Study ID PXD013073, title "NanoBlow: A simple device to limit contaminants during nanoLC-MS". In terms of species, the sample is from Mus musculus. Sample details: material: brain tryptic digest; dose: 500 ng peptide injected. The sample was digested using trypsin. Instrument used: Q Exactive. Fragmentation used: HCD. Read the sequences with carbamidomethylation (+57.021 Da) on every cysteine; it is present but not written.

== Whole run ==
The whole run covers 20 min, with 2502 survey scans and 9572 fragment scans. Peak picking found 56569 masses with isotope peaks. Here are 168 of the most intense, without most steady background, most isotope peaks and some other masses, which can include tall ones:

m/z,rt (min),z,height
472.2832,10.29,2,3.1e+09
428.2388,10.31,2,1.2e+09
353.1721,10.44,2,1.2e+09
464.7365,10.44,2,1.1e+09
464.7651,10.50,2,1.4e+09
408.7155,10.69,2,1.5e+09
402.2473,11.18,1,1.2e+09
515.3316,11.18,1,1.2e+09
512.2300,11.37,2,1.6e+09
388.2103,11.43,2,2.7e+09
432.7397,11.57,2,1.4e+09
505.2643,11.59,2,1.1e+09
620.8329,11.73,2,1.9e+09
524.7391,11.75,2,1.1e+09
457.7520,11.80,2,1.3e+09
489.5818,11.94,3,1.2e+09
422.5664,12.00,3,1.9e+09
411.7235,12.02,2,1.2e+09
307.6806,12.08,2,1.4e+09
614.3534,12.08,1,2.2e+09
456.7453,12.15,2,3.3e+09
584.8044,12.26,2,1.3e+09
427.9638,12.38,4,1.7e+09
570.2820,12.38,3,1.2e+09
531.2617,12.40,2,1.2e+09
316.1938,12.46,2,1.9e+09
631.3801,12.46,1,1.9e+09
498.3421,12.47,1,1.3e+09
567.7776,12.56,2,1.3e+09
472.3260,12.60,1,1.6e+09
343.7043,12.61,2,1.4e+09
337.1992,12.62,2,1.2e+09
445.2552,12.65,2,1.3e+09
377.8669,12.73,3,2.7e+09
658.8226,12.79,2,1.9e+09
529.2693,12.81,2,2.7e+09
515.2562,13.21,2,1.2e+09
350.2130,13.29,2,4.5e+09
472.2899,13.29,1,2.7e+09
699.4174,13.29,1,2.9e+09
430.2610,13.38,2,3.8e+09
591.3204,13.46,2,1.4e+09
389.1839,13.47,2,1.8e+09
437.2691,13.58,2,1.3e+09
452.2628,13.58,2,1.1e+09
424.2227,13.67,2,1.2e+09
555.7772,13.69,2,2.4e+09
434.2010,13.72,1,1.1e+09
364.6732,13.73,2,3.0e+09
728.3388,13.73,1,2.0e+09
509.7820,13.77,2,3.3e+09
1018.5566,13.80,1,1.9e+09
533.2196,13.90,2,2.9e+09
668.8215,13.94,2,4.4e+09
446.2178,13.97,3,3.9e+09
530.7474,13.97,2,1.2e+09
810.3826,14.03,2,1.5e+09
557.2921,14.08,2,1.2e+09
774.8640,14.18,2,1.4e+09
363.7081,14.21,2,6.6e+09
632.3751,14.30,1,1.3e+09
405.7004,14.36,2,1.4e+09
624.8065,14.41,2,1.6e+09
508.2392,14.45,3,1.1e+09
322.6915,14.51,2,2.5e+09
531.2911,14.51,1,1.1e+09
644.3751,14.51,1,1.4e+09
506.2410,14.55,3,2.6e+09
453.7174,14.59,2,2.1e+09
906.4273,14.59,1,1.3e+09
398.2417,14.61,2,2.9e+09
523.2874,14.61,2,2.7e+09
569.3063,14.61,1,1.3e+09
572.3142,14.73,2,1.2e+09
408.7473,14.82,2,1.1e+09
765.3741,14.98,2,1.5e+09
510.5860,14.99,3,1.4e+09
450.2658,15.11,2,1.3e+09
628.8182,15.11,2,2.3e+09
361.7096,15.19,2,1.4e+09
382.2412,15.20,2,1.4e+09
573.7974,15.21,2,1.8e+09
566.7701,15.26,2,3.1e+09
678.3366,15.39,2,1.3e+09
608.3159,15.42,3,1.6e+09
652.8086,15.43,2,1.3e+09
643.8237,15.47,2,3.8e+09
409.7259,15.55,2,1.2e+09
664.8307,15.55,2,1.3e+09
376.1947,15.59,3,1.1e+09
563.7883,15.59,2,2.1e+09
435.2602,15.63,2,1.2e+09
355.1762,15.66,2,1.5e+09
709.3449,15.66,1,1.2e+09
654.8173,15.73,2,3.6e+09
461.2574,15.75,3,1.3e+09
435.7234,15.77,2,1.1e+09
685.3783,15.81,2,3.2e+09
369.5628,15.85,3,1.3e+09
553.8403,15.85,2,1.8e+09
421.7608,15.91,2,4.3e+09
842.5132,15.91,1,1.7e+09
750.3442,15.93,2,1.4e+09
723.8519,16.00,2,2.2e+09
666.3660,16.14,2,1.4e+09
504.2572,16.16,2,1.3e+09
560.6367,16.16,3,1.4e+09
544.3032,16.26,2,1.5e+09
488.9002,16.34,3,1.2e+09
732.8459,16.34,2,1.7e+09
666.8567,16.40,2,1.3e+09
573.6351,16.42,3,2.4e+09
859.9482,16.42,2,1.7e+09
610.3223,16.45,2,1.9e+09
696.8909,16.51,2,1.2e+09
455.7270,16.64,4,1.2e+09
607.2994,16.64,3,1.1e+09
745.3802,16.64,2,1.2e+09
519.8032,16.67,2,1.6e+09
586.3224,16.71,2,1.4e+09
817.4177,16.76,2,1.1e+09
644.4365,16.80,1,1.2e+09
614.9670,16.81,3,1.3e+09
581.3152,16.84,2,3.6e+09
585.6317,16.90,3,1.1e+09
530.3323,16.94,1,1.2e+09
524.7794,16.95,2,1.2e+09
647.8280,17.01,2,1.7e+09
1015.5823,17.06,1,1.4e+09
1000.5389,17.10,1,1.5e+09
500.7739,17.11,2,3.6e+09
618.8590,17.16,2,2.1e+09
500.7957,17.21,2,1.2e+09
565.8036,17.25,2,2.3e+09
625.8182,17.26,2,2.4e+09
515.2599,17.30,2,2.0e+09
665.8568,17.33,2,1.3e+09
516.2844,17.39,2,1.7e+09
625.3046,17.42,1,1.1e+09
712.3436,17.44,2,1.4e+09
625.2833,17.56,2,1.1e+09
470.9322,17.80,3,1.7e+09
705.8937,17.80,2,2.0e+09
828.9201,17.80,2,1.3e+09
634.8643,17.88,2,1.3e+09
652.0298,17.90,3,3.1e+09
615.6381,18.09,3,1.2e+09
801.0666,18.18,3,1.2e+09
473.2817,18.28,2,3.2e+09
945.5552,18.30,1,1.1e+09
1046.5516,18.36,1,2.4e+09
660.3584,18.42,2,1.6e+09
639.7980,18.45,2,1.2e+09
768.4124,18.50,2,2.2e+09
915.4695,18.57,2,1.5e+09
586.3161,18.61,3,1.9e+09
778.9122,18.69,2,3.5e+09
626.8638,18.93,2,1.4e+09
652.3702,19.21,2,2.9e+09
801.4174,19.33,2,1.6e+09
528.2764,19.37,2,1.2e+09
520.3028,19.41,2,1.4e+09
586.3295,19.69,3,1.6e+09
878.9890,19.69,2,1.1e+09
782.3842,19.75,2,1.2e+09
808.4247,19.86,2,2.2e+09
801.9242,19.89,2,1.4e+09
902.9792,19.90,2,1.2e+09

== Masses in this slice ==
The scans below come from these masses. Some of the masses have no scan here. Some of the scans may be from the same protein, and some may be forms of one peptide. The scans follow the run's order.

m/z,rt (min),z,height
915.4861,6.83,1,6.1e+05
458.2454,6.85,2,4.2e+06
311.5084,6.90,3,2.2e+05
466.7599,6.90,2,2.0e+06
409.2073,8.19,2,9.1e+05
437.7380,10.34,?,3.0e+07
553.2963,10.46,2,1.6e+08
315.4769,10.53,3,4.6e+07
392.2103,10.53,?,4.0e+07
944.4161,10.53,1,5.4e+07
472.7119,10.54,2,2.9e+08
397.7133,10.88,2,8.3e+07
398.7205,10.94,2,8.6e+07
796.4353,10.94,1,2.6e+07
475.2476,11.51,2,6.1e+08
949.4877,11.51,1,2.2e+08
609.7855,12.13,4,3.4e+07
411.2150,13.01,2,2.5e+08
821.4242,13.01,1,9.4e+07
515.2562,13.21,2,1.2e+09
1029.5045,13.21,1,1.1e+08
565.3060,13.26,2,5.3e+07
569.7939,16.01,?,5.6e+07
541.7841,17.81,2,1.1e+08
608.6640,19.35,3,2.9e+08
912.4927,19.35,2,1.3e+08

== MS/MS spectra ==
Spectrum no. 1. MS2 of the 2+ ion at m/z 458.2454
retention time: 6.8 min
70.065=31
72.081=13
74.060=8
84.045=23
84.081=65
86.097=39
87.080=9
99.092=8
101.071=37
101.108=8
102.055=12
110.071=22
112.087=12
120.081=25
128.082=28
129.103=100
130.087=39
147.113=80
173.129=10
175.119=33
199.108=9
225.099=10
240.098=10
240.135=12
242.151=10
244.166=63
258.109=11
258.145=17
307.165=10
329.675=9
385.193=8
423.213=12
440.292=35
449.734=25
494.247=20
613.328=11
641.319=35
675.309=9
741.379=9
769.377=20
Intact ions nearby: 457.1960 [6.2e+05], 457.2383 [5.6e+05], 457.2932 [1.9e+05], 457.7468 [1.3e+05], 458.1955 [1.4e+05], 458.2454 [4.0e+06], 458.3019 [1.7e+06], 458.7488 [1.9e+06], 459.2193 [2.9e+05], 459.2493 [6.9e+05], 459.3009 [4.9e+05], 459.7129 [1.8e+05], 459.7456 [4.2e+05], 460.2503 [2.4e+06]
Leading candidate: RHEAFQK (98%)
Fragment annotation:
- imm(E-H2O), 84.045
- imm(K-NH3), 84.081
- imm(Q), 101.071
- imm(K), 101.108
- imm(E), 102.055
- imm(H), 110.071
- imm(R-NH3), 112.087
- imm(F), 120.081
- y1-H2O, 129.103
- y1-NH3, 130.087
- y1, 147.113
- y2-NH3, 258.145
- b6 2+, 385.193
- b3, 423.213
- precursor-NH3 2+, 449.734
- b4, 494.247
- a5, 613.328
- b5, 641.319
- a6, 741.379
- b6, 769.377

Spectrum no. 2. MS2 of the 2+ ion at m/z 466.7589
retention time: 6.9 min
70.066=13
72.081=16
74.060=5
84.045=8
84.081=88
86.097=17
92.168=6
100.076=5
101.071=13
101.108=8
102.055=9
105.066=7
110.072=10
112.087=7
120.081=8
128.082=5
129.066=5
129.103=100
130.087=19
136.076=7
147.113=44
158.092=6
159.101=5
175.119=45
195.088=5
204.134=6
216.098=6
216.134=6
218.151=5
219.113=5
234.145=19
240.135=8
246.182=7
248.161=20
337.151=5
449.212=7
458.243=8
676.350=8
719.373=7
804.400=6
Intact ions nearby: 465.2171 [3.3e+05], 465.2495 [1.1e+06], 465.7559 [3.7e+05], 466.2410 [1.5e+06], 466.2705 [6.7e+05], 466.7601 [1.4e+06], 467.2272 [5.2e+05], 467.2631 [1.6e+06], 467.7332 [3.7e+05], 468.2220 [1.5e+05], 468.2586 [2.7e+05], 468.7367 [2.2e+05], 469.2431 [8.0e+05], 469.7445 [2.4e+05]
Leading candidate: KQAEIESK (98%)
Fragment annotation:
- imm(E-H2O), 84.045
- imm(K-NH3), 84.081
- imm(L/I), 86.097
- imm(Q), 101.071
- a1, 101.108
- imm(E), 102.055
- y1-H2O, 129.103
- y1-NH3, 130.087
- y1, 147.113
- y2-H2O, 216.134
- y2, 234.145
- b2-NH3, 240.135
- precursor-NH3 2+, 458.243
- y6, 676.350
- y7, 804.400

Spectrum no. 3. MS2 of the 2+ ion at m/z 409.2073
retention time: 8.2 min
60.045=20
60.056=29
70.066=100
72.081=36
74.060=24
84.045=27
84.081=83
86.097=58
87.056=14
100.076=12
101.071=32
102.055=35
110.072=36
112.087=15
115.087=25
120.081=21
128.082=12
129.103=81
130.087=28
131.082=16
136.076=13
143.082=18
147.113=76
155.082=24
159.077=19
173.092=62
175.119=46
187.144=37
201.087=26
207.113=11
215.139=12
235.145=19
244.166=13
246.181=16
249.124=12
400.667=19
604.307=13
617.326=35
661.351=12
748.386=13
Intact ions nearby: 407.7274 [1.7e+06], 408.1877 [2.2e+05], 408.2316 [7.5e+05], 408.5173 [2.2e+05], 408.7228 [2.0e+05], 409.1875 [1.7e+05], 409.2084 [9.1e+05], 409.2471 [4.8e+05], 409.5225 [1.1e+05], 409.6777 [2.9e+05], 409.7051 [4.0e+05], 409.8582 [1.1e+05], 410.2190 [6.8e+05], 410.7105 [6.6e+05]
Leading candidate: AELNNEK (80%); alternatively something else (20%)
Fragment annotation:
- imm(E-H2O), 84.045
- imm(K-NH3), 84.081
- imm(L/I), 86.097
- imm(N), 87.056
- imm(E), 102.055
- y1-H2O, 129.103
- y1-NH3, 130.087
- y1, 147.113
- a2, 173.092
- b2, 201.087
- y5, 617.326

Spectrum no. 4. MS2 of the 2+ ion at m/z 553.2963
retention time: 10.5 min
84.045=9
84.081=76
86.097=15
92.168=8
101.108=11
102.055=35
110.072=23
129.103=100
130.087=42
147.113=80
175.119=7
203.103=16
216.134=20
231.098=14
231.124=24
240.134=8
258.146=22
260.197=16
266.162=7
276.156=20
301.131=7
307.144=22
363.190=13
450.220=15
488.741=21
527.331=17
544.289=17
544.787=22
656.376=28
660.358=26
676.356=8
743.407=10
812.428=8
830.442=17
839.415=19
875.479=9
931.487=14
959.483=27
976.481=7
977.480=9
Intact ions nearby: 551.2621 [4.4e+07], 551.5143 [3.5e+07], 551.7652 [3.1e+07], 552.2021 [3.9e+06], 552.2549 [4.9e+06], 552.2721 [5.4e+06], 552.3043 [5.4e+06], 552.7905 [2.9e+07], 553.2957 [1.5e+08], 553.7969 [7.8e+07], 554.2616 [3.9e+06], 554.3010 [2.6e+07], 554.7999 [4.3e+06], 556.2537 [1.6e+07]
Leading candidate: RATVVESSEK (99%)
Fragment annotation:
- imm(E-H2O), 84.045
- imm(K-NH3), 84.081
- imm(K), 101.108
- imm(E), 102.055
- y1-H2O, 129.103
- y1-NH3, 130.087
- y1, 147.113
- y2-H2O, 258.146
- y2, 276.156
- y3, 363.190
- y4, 450.220
- b5, 527.331
- precursor-H2O 2+, 544.289
- precursor-NH3 2+, 544.787
- b6, 656.376
- b7, 743.407
- b8-H2O, 812.428
- b8, 830.442
- a9, 931.487
- b9, 959.483

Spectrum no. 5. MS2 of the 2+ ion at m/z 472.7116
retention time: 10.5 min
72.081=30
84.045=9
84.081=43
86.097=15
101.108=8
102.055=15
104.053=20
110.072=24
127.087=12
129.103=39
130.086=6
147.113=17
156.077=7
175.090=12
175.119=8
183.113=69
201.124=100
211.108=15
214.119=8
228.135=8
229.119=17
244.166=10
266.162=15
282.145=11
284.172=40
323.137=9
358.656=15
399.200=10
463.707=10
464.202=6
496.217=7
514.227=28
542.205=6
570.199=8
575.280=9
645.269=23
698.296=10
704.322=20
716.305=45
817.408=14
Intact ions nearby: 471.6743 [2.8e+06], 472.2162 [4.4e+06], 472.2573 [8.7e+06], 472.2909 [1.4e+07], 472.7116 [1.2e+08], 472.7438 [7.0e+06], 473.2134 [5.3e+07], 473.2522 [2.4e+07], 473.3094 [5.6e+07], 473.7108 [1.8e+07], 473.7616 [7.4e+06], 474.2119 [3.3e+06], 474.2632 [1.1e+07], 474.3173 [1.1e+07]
Leading candidate: EVAMDDHK (99%)
Fragment annotation:
- imm(V), 72.081
- imm(E-H2O), 84.045
- imm(K-NH3), 84.081
- imm(K), 101.108
- a1, 102.055
- imm(M), 104.053
- imm(H), 110.072
- y1-H2O, 129.103
- y1-NH3, 130.086
- y1, 147.113
- a2, 201.124
- b2-H2O, 211.108
- b2, 229.119
- y2-H2O, 266.162
- b3-H2O, 282.145
- y2, 284.172
- y5 2+, 323.137
- y6 2+, 358.656
- y3, 399.200
- precursor-H2O 2+, 463.707
- precursor-NH3 2+, 464.202
- y4-H2O, 496.217
- y4, 514.227
- y5, 645.269
- y6-H2O, 698.296
- y6, 716.305

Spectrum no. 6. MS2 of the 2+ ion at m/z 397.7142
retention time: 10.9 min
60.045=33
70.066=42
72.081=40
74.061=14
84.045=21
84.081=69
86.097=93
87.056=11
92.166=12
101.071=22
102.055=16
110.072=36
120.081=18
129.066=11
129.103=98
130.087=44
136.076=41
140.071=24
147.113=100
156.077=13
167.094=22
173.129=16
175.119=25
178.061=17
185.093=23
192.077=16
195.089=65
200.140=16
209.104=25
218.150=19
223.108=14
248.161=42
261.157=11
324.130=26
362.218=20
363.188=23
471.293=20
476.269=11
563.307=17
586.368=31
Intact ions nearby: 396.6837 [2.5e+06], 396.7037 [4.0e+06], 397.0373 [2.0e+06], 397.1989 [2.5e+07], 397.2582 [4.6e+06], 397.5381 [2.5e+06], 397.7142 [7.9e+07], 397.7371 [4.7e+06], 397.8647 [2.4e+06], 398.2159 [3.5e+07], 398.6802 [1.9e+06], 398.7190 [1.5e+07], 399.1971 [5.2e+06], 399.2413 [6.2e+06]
Leading candidate: GHEPGVAK (98%)
Fragment annotation:
- imm(P), 70.066
- imm(V), 72.081
- imm(E-H2O), 84.045
- imm(K-NH3), 84.081
- imm(E), 102.055
- imm(H), 110.072
- y1-H2O, 129.103
- y1-NH3, 130.087
- y1, 147.113
- a2, 167.094
- b2, 195.089
- y2-H2O, 200.140
- y2, 218.150
- b3, 324.130
- y5, 471.293

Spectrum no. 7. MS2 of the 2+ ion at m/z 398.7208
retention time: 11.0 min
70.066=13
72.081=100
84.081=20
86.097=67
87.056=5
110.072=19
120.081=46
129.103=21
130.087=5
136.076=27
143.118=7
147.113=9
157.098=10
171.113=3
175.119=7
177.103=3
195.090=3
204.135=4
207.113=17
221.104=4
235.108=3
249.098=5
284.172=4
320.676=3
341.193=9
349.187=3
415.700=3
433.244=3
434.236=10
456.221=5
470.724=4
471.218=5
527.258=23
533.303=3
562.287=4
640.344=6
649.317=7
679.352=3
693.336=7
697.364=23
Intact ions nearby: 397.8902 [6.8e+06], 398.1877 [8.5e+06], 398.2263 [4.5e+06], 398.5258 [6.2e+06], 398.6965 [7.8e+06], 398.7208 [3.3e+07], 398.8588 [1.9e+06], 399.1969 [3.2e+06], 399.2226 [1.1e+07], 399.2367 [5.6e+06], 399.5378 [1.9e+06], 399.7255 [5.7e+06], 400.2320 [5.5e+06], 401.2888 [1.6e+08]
Leading candidate: VGIADGHK (99%)
Fragment annotation:
- imm(V), 72.081
- imm(K-NH3), 84.081
- imm(L/I), 86.097
- imm(H), 110.072
- a2, 129.103
- y1-NH3, 130.087
- internal GI-CO, 143.118
- y1, 147.113
- b2, 157.098
- internal GI, 171.113
- internal GH, 195.090
- y2, 284.172
- y6 2+, 320.676
- y3, 341.193
- y7 2+, 349.187
- y4, 456.221
- y5, 527.258
- y6, 640.344
- y7-H2O, 679.352
- y7, 697.364

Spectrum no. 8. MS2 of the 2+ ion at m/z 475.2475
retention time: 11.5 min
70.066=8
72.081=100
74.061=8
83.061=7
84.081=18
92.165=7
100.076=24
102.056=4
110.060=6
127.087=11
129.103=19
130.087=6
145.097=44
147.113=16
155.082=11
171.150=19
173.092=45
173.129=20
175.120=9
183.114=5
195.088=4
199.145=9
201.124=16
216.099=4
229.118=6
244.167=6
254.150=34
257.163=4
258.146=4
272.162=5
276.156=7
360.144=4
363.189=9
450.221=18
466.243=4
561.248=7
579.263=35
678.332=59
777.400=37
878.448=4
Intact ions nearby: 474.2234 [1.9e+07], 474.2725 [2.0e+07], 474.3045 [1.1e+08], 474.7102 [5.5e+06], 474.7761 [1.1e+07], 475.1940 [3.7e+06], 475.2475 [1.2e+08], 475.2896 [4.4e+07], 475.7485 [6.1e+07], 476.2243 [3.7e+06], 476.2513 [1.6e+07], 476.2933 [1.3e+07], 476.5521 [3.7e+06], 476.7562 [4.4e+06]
Against scan 4, this peptide measures about 156.10 Da lighter. The peaks in common include scan 4's y1, y2, y3 and y4.
Leading candidate: ATVVESSEK (99%)
Fragment annotation:
- imm(V), 72.081
- imm(T), 74.061
- imm(K-NH3), 84.081
- imm(E), 102.056
- y1-H2O, 129.103
- y1-NH3, 130.087
- a2, 145.097
- y1, 147.113
- b2-H2O, 155.082
- internal VV-CO, 171.150
- b2, 173.092
- internal TV-CO, 173.129
- internal TV-H2O, 183.114
- internal VV, 199.145
- internal TV, 201.124
- internal VE, 229.118
- a3, 244.167
- b3-H2O, 254.150
- y2-H2O, 258.146
- b3, 272.162
- y2, 276.156
- y3, 363.189
- y4, 450.221
- precursor-H2O 2+, 466.243
- y5-H2O, 561.248
- y5, 579.263
- y6, 678.332
- y7, 777.400
- y8, 878.448

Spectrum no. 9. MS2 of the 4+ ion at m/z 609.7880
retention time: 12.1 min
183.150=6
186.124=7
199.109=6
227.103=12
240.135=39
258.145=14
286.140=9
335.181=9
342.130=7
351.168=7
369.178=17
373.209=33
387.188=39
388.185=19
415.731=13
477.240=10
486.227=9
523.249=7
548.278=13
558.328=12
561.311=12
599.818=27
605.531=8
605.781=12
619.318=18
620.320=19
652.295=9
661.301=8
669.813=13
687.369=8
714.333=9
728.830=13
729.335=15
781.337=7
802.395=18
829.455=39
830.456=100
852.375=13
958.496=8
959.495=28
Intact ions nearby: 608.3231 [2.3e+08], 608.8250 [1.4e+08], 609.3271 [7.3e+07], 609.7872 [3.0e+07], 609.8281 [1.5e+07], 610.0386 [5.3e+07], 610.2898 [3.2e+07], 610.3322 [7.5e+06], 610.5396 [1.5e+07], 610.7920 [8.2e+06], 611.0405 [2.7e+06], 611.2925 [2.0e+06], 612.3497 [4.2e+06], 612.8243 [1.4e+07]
Leading candidate: [Gln->pyro-Glu]-QGKPEEEAKPDEQGQDEGKPEK (90%)
Fragment annotation:
- y2-H2O, 258.145
- y6-H2O 2+, 335.181
- internal PDE, 342.130
- y3, 373.209
- y13 3+, 486.227
- b5, 523.249
- y5, 558.328
- precursor-NH3 4+, 605.531
- precursor-NH3 4+ isotope, 605.781
- b6, 652.295
- b12 2+, 661.301
- y6, 687.369
- y13 2+, 728.830
- y13 2+ isotope, 729.335
- b7, 781.337
- y7, 802.395
- b8, 852.375
Apparently also in the isolation window: EKEPIAASTNR, 2+, precursor 608.32. Ions: b3 387.188, y4 477.240, y5 548.278, y6 619.318, y8 829.455, y9 958.496

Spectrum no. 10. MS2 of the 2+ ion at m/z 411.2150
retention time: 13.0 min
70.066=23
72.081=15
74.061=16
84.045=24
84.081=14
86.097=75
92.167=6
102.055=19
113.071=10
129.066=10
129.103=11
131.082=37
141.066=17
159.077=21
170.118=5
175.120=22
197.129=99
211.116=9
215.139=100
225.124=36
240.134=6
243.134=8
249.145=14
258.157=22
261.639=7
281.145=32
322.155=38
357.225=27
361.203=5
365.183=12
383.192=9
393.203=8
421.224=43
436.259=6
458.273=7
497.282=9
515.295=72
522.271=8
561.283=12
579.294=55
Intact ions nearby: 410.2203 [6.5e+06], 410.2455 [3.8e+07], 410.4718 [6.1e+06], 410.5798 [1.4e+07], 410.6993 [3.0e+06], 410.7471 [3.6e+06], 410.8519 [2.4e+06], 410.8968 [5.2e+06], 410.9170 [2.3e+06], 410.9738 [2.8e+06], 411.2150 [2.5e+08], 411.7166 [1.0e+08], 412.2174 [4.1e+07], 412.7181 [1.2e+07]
Leading candidate: ELGTVM[Oxidation]R (99%)
Fragment annotation:
- imm(V), 72.081
- imm(T), 74.061
- imm(E-H2O), 84.045
- imm(L/I), 86.097
- a1, 102.055
- internal GT-CO, 131.082
- internal GT-H2O, 141.066
- internal GT, 159.077
- y1, 175.120
- a2, 215.139
- b2-H2O, 225.124
- b2, 243.134
- y2-CH4SO, 258.157
- y4 2+, 261.639
- y5-H2O 2+, 281.145
- y2, 322.155
- y3-CH4SO, 357.225
- b4-H2O, 383.192
- y3, 421.224
- y4-CH4SO, 458.273
- y5-CH4SO, 515.295
- y4, 522.271
- y5-H2O, 561.283
- y5, 579.294

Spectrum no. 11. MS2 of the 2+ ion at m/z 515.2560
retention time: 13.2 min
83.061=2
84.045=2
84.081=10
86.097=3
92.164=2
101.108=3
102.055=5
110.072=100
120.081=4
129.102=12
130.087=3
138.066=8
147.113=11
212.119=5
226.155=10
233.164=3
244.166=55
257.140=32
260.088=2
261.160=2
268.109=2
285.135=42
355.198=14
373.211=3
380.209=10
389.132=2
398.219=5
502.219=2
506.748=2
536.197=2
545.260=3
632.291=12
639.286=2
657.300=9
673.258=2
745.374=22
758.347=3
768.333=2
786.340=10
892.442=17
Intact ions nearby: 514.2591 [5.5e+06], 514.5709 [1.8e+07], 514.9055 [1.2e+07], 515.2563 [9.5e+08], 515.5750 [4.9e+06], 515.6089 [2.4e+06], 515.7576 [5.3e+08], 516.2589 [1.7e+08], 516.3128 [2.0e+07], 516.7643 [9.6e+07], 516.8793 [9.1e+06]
Leading candidate: HFISGDEPK (99%)
Fragment annotation:
- imm(E-H2O), 84.045
- imm(K-NH3), 84.081
- imm(L/I), 86.097
- imm(K), 101.108
- imm(E), 102.055
- imm(H), 110.072
- imm(F), 120.081
- y1-H2O, 129.102
- y1-NH3, 130.087
- y1, 147.113
- y2-H2O, 226.155
- internal FI-CO, 233.164
- y2, 244.166
- a2, 257.140
- internal SGD, 260.088
- internal FI, 261.160
- b2, 285.135
- y3-H2O, 355.198
- y3, 373.211
- b3-H2O, 380.209
- internal SGDE, 389.132
- b3, 398.219
- y5, 545.260
- y6, 632.291
- b6-H2O, 639.286
- b6, 657.300
- y7, 745.374
- a7, 758.347
- b7-H2O, 768.333
- b7, 786.340
- y8, 892.442

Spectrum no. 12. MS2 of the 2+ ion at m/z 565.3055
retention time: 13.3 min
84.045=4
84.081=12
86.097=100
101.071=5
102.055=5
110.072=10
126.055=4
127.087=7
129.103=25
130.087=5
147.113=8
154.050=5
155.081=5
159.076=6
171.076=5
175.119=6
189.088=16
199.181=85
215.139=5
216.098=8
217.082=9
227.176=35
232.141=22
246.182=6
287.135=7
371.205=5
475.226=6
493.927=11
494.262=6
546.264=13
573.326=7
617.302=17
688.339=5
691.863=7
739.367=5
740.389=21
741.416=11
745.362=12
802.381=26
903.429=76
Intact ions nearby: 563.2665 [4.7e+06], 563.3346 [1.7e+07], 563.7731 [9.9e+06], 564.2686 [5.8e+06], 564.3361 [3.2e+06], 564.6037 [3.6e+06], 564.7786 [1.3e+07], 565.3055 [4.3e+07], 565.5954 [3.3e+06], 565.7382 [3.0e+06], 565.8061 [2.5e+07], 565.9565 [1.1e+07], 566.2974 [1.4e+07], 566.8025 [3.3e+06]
Leading candidate: IITGGAAAQDGR (99%)
Fragment annotation:
- imm(Q-NH3), 84.045
- imm(L/I), 86.097
- imm(Q), 101.071
- internal TG, 159.076
- y1, 175.119
- a2, 199.181
- internal IT, 215.139
- internal TGG, 216.098
- b2, 227.176
- y2, 232.141
- internal TGGA, 287.135
- y4, 475.226
- y5, 546.264
- y6, 617.302
- y7, 688.339
- y8, 745.362
- y9, 802.381
- y10, 903.429

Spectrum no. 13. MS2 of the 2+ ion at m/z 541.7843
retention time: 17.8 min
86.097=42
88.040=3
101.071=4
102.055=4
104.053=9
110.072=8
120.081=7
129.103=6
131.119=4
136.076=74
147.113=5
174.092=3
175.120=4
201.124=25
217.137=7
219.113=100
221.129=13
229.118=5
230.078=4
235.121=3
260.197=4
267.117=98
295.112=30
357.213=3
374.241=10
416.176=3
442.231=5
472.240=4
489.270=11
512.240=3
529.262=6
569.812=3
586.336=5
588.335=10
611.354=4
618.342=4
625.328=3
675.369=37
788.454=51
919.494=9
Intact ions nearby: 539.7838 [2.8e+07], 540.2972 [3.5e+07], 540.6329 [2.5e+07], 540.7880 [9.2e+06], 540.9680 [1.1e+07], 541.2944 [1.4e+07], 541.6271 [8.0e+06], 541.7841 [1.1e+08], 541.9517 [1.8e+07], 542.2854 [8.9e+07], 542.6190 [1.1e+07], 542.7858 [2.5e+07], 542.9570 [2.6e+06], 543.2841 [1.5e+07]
Leading candidate: YMLSVDNLK (99%)
Fragment annotation:
- imm(L/I), 86.097
- imm(D), 88.040
- imm(M), 104.053
- y1-H2O, 129.103
- imm(Y), 136.076
- y1, 147.113
- internal LS, 201.124
- internal DN, 230.078
- y2, 260.197
- a2, 267.117
- b2, 295.112
- y3-NH3, 357.213
- y3, 374.241
- internal SVDN, 416.176
- internal VDNL, 442.231
- y4-NH3, 472.240
- y4, 489.270
- y5, 588.335
- y6, 675.369
- y7, 788.454
- y8, 919.494

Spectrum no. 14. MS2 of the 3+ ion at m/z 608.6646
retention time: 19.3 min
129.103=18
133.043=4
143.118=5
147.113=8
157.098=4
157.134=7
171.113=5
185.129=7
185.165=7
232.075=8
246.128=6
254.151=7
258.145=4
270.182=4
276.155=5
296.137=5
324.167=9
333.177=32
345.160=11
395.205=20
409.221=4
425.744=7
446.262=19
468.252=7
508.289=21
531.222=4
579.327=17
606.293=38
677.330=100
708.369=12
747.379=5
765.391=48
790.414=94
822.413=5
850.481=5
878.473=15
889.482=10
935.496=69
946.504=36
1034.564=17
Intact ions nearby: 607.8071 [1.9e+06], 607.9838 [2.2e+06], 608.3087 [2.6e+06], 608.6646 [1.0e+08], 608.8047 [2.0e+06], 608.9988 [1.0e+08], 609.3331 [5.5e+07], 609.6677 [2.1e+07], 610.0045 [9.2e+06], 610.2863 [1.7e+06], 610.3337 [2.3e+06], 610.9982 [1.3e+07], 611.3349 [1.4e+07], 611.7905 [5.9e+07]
Leading candidate: VSHALAEGLGVIACIGEK (99%)
Fragment annotation:
- y1-H2O, 129.103
- imm(C(cam)), 133.043
- internal GL-CO, 143.118
- y1, 147.113
- internal GV, 157.098
- internal AL-CO, 157.134
- internal GL, 171.113
- internal AL, 185.129
- internal AC, 232.075
- y2-H2O, 258.145
- internal LGV, 270.182
- y2, 276.155
- internal SHA, 296.137
- b3, 324.167
- y3, 333.177
- internal IAC, 345.160
- b4, 395.205
- internal SHAL, 409.221
- y4, 446.262
- b10 2+, 468.252
- b5, 508.289
- b6, 579.327
- y5, 606.293
- y6, 677.330
- b7, 708.369
- b8-H2O, 747.379
- b8, 765.391
- y7, 790.414
- a9, 850.481
- b9, 878.473
- y8, 889.482
- b10, 935.496
- y9, 946.504
- b11, 1034.564

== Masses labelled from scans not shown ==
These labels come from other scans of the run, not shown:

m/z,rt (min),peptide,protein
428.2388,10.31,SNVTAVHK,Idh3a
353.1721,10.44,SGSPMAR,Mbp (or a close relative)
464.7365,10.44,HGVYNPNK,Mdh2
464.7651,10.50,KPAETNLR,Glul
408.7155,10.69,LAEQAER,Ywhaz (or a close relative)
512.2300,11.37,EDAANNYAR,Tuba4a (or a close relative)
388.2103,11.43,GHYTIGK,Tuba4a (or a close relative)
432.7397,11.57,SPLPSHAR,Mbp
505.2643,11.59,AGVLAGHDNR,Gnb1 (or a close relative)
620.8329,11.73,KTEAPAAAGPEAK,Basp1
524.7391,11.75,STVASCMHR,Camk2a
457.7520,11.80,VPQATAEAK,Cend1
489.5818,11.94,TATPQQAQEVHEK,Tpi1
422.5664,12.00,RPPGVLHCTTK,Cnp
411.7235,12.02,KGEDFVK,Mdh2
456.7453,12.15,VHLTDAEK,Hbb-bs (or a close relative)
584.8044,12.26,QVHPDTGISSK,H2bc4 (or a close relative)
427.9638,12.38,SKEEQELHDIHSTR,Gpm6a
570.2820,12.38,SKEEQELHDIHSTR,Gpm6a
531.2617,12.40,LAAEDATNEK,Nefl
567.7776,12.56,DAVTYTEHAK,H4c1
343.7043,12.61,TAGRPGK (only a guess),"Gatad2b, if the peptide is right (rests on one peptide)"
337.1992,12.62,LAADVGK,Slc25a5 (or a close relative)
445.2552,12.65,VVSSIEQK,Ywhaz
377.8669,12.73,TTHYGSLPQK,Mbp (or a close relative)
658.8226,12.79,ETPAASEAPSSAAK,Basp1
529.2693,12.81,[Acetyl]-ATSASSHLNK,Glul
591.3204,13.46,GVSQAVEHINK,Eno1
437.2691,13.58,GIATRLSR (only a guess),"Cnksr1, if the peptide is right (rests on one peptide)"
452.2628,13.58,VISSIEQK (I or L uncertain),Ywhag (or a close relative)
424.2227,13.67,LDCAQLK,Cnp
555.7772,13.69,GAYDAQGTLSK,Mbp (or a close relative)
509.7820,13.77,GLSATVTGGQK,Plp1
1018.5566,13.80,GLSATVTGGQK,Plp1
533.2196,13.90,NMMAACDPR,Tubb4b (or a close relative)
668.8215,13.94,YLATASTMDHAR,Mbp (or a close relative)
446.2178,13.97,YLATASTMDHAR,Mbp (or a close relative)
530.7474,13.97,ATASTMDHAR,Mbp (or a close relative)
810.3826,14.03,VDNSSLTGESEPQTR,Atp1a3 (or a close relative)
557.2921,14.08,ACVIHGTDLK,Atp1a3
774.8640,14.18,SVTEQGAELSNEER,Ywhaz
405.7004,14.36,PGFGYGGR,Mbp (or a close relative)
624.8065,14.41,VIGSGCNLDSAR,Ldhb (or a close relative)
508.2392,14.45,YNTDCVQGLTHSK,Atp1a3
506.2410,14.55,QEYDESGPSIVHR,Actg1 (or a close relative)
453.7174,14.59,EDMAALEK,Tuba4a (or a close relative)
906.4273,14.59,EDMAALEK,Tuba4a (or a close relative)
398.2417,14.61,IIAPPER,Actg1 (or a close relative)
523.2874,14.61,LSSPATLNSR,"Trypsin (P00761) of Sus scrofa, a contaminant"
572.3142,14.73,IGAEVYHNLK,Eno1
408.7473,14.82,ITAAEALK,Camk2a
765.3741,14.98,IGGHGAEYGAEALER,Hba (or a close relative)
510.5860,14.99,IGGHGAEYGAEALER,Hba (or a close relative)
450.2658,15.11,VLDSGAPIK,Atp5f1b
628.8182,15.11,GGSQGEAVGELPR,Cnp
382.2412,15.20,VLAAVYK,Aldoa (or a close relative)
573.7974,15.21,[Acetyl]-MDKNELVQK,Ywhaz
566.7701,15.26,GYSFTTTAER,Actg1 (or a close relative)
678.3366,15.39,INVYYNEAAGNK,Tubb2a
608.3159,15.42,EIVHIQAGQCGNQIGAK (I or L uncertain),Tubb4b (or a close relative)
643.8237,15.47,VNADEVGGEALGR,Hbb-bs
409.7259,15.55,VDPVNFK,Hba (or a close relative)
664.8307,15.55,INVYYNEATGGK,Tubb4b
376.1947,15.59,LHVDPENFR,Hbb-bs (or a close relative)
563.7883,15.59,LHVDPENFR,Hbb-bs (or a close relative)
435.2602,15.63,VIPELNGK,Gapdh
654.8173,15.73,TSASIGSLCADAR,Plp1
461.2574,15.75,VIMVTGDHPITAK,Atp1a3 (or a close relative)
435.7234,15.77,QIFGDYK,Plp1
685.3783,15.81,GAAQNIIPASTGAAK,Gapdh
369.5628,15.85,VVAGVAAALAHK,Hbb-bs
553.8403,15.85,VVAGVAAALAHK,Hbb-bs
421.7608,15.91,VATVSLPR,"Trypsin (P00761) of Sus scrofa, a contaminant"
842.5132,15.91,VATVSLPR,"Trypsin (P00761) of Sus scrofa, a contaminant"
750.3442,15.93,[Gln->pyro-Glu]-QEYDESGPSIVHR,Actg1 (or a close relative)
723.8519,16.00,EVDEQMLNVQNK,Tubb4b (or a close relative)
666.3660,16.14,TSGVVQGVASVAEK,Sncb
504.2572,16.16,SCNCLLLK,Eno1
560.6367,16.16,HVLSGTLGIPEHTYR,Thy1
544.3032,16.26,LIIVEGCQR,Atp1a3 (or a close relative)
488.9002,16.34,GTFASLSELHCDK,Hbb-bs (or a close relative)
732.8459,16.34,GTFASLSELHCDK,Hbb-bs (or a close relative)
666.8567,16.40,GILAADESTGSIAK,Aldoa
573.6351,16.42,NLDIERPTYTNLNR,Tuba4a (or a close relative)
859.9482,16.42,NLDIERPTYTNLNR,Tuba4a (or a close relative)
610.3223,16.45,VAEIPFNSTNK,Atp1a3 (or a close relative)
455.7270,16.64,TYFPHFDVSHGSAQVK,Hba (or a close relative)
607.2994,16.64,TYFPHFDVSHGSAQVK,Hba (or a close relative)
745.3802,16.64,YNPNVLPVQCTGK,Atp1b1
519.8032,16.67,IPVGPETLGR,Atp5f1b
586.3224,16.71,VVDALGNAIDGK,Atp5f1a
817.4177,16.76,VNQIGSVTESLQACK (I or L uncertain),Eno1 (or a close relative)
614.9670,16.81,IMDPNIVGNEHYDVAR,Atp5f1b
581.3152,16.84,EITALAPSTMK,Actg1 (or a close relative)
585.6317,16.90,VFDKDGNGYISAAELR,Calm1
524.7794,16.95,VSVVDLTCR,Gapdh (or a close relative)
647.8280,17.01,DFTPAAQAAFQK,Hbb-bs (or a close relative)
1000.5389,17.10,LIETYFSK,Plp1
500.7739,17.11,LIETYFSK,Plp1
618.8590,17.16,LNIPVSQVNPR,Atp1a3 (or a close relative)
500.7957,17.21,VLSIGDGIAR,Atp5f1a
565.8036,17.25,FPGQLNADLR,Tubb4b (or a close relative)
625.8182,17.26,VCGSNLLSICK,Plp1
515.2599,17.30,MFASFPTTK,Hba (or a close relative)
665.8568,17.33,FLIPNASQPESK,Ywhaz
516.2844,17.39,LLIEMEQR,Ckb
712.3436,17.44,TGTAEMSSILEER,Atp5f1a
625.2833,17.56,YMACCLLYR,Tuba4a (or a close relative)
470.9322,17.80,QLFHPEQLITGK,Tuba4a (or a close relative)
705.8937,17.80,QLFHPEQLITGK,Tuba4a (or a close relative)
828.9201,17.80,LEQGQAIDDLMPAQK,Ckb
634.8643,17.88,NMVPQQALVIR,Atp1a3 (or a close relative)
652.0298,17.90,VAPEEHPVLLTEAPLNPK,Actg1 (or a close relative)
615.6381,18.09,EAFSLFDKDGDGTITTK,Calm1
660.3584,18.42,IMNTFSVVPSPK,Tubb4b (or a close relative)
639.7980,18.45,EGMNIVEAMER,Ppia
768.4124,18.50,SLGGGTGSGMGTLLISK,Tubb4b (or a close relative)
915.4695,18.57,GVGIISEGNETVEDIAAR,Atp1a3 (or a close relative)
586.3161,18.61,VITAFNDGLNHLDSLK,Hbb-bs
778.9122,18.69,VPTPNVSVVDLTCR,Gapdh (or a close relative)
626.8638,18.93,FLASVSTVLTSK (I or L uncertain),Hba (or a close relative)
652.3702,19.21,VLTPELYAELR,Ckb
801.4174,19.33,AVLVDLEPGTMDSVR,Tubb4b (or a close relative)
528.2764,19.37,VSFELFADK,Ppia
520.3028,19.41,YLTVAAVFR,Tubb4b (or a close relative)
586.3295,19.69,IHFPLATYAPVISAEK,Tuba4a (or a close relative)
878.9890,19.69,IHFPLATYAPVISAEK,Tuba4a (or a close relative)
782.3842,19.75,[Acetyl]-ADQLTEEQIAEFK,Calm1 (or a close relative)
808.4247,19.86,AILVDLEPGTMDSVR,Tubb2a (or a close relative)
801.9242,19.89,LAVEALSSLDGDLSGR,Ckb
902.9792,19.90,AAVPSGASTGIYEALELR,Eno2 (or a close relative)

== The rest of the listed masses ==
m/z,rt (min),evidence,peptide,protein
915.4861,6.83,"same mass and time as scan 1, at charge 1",RHEAFQK,Sptbn2
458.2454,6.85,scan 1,RHEAFQK,Sptbn2
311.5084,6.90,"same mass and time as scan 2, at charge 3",KQAEIESK,Palm
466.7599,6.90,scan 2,KQAEIESK,Palm
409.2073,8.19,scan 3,AELNNEK (uncertain),"Ap2b1, if the peptide is right"
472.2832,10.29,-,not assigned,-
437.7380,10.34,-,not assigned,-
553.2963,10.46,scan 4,RATVVESSEK,Ywhag
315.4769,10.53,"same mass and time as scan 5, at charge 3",EVAMDDHK,Atp1a2
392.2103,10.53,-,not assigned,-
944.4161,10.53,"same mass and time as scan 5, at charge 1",EVAMDDHK,Atp1a2
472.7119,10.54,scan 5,EVAMDDHK,Atp1a2
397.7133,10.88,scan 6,GHEPGVAK,Cldn11
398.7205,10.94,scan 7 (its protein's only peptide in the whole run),VGIADGHK,Pfkp (rests on one peptide)
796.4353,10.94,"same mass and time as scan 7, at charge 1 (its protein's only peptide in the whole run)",VGIADGHK,Pfkp (rests on one peptide)
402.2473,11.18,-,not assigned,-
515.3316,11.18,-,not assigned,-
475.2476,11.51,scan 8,ATVVESSEK,Ywhag
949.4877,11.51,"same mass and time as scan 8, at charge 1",ATVVESSEK,Ywhag
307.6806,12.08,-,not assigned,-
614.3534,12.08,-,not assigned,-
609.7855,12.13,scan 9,[Gln->pyro-Glu]-QGKPEEEAKPDEQGQDEGKPEK,Tceal3
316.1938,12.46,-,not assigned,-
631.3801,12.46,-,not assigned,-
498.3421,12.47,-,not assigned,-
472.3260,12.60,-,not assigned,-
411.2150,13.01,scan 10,ELGTVM[Oxidation]R,Calm1 (or a close relative)
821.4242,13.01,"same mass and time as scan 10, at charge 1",ELGTVM[Oxidation]R,Calm1 (or a close relative)
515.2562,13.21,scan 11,HFISGDEPK,Cnp
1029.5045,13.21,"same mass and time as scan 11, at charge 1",HFISGDEPK,Cnp
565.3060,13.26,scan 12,IITGGAAAQDGR,Dlg1
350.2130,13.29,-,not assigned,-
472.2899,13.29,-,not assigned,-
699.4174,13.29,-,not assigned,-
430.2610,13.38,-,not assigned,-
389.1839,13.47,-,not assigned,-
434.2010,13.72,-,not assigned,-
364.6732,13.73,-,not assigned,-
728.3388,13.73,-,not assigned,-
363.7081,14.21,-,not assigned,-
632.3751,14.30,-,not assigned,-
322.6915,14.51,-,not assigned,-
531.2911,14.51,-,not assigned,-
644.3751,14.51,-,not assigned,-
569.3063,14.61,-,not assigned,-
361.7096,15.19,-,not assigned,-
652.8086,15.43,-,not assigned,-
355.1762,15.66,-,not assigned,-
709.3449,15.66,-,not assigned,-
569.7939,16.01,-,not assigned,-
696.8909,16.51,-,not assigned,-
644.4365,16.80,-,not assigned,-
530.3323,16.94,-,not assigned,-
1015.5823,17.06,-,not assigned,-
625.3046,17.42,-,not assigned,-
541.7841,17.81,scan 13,YMLSVDNLK,Dnm1
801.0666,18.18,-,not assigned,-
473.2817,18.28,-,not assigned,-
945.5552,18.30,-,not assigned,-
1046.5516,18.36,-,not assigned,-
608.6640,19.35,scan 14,VSHALAEGLGVIACIGEK,Tpi1
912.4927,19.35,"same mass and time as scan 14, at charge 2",VSHALAEGLGVIACIGEK,Tpi1

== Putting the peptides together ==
- Scans 4 and 8: 2 peptides of 14-3-3 protein gamma (Ywhag, P61982). These scans cover residues 143-152 of its 247 residues.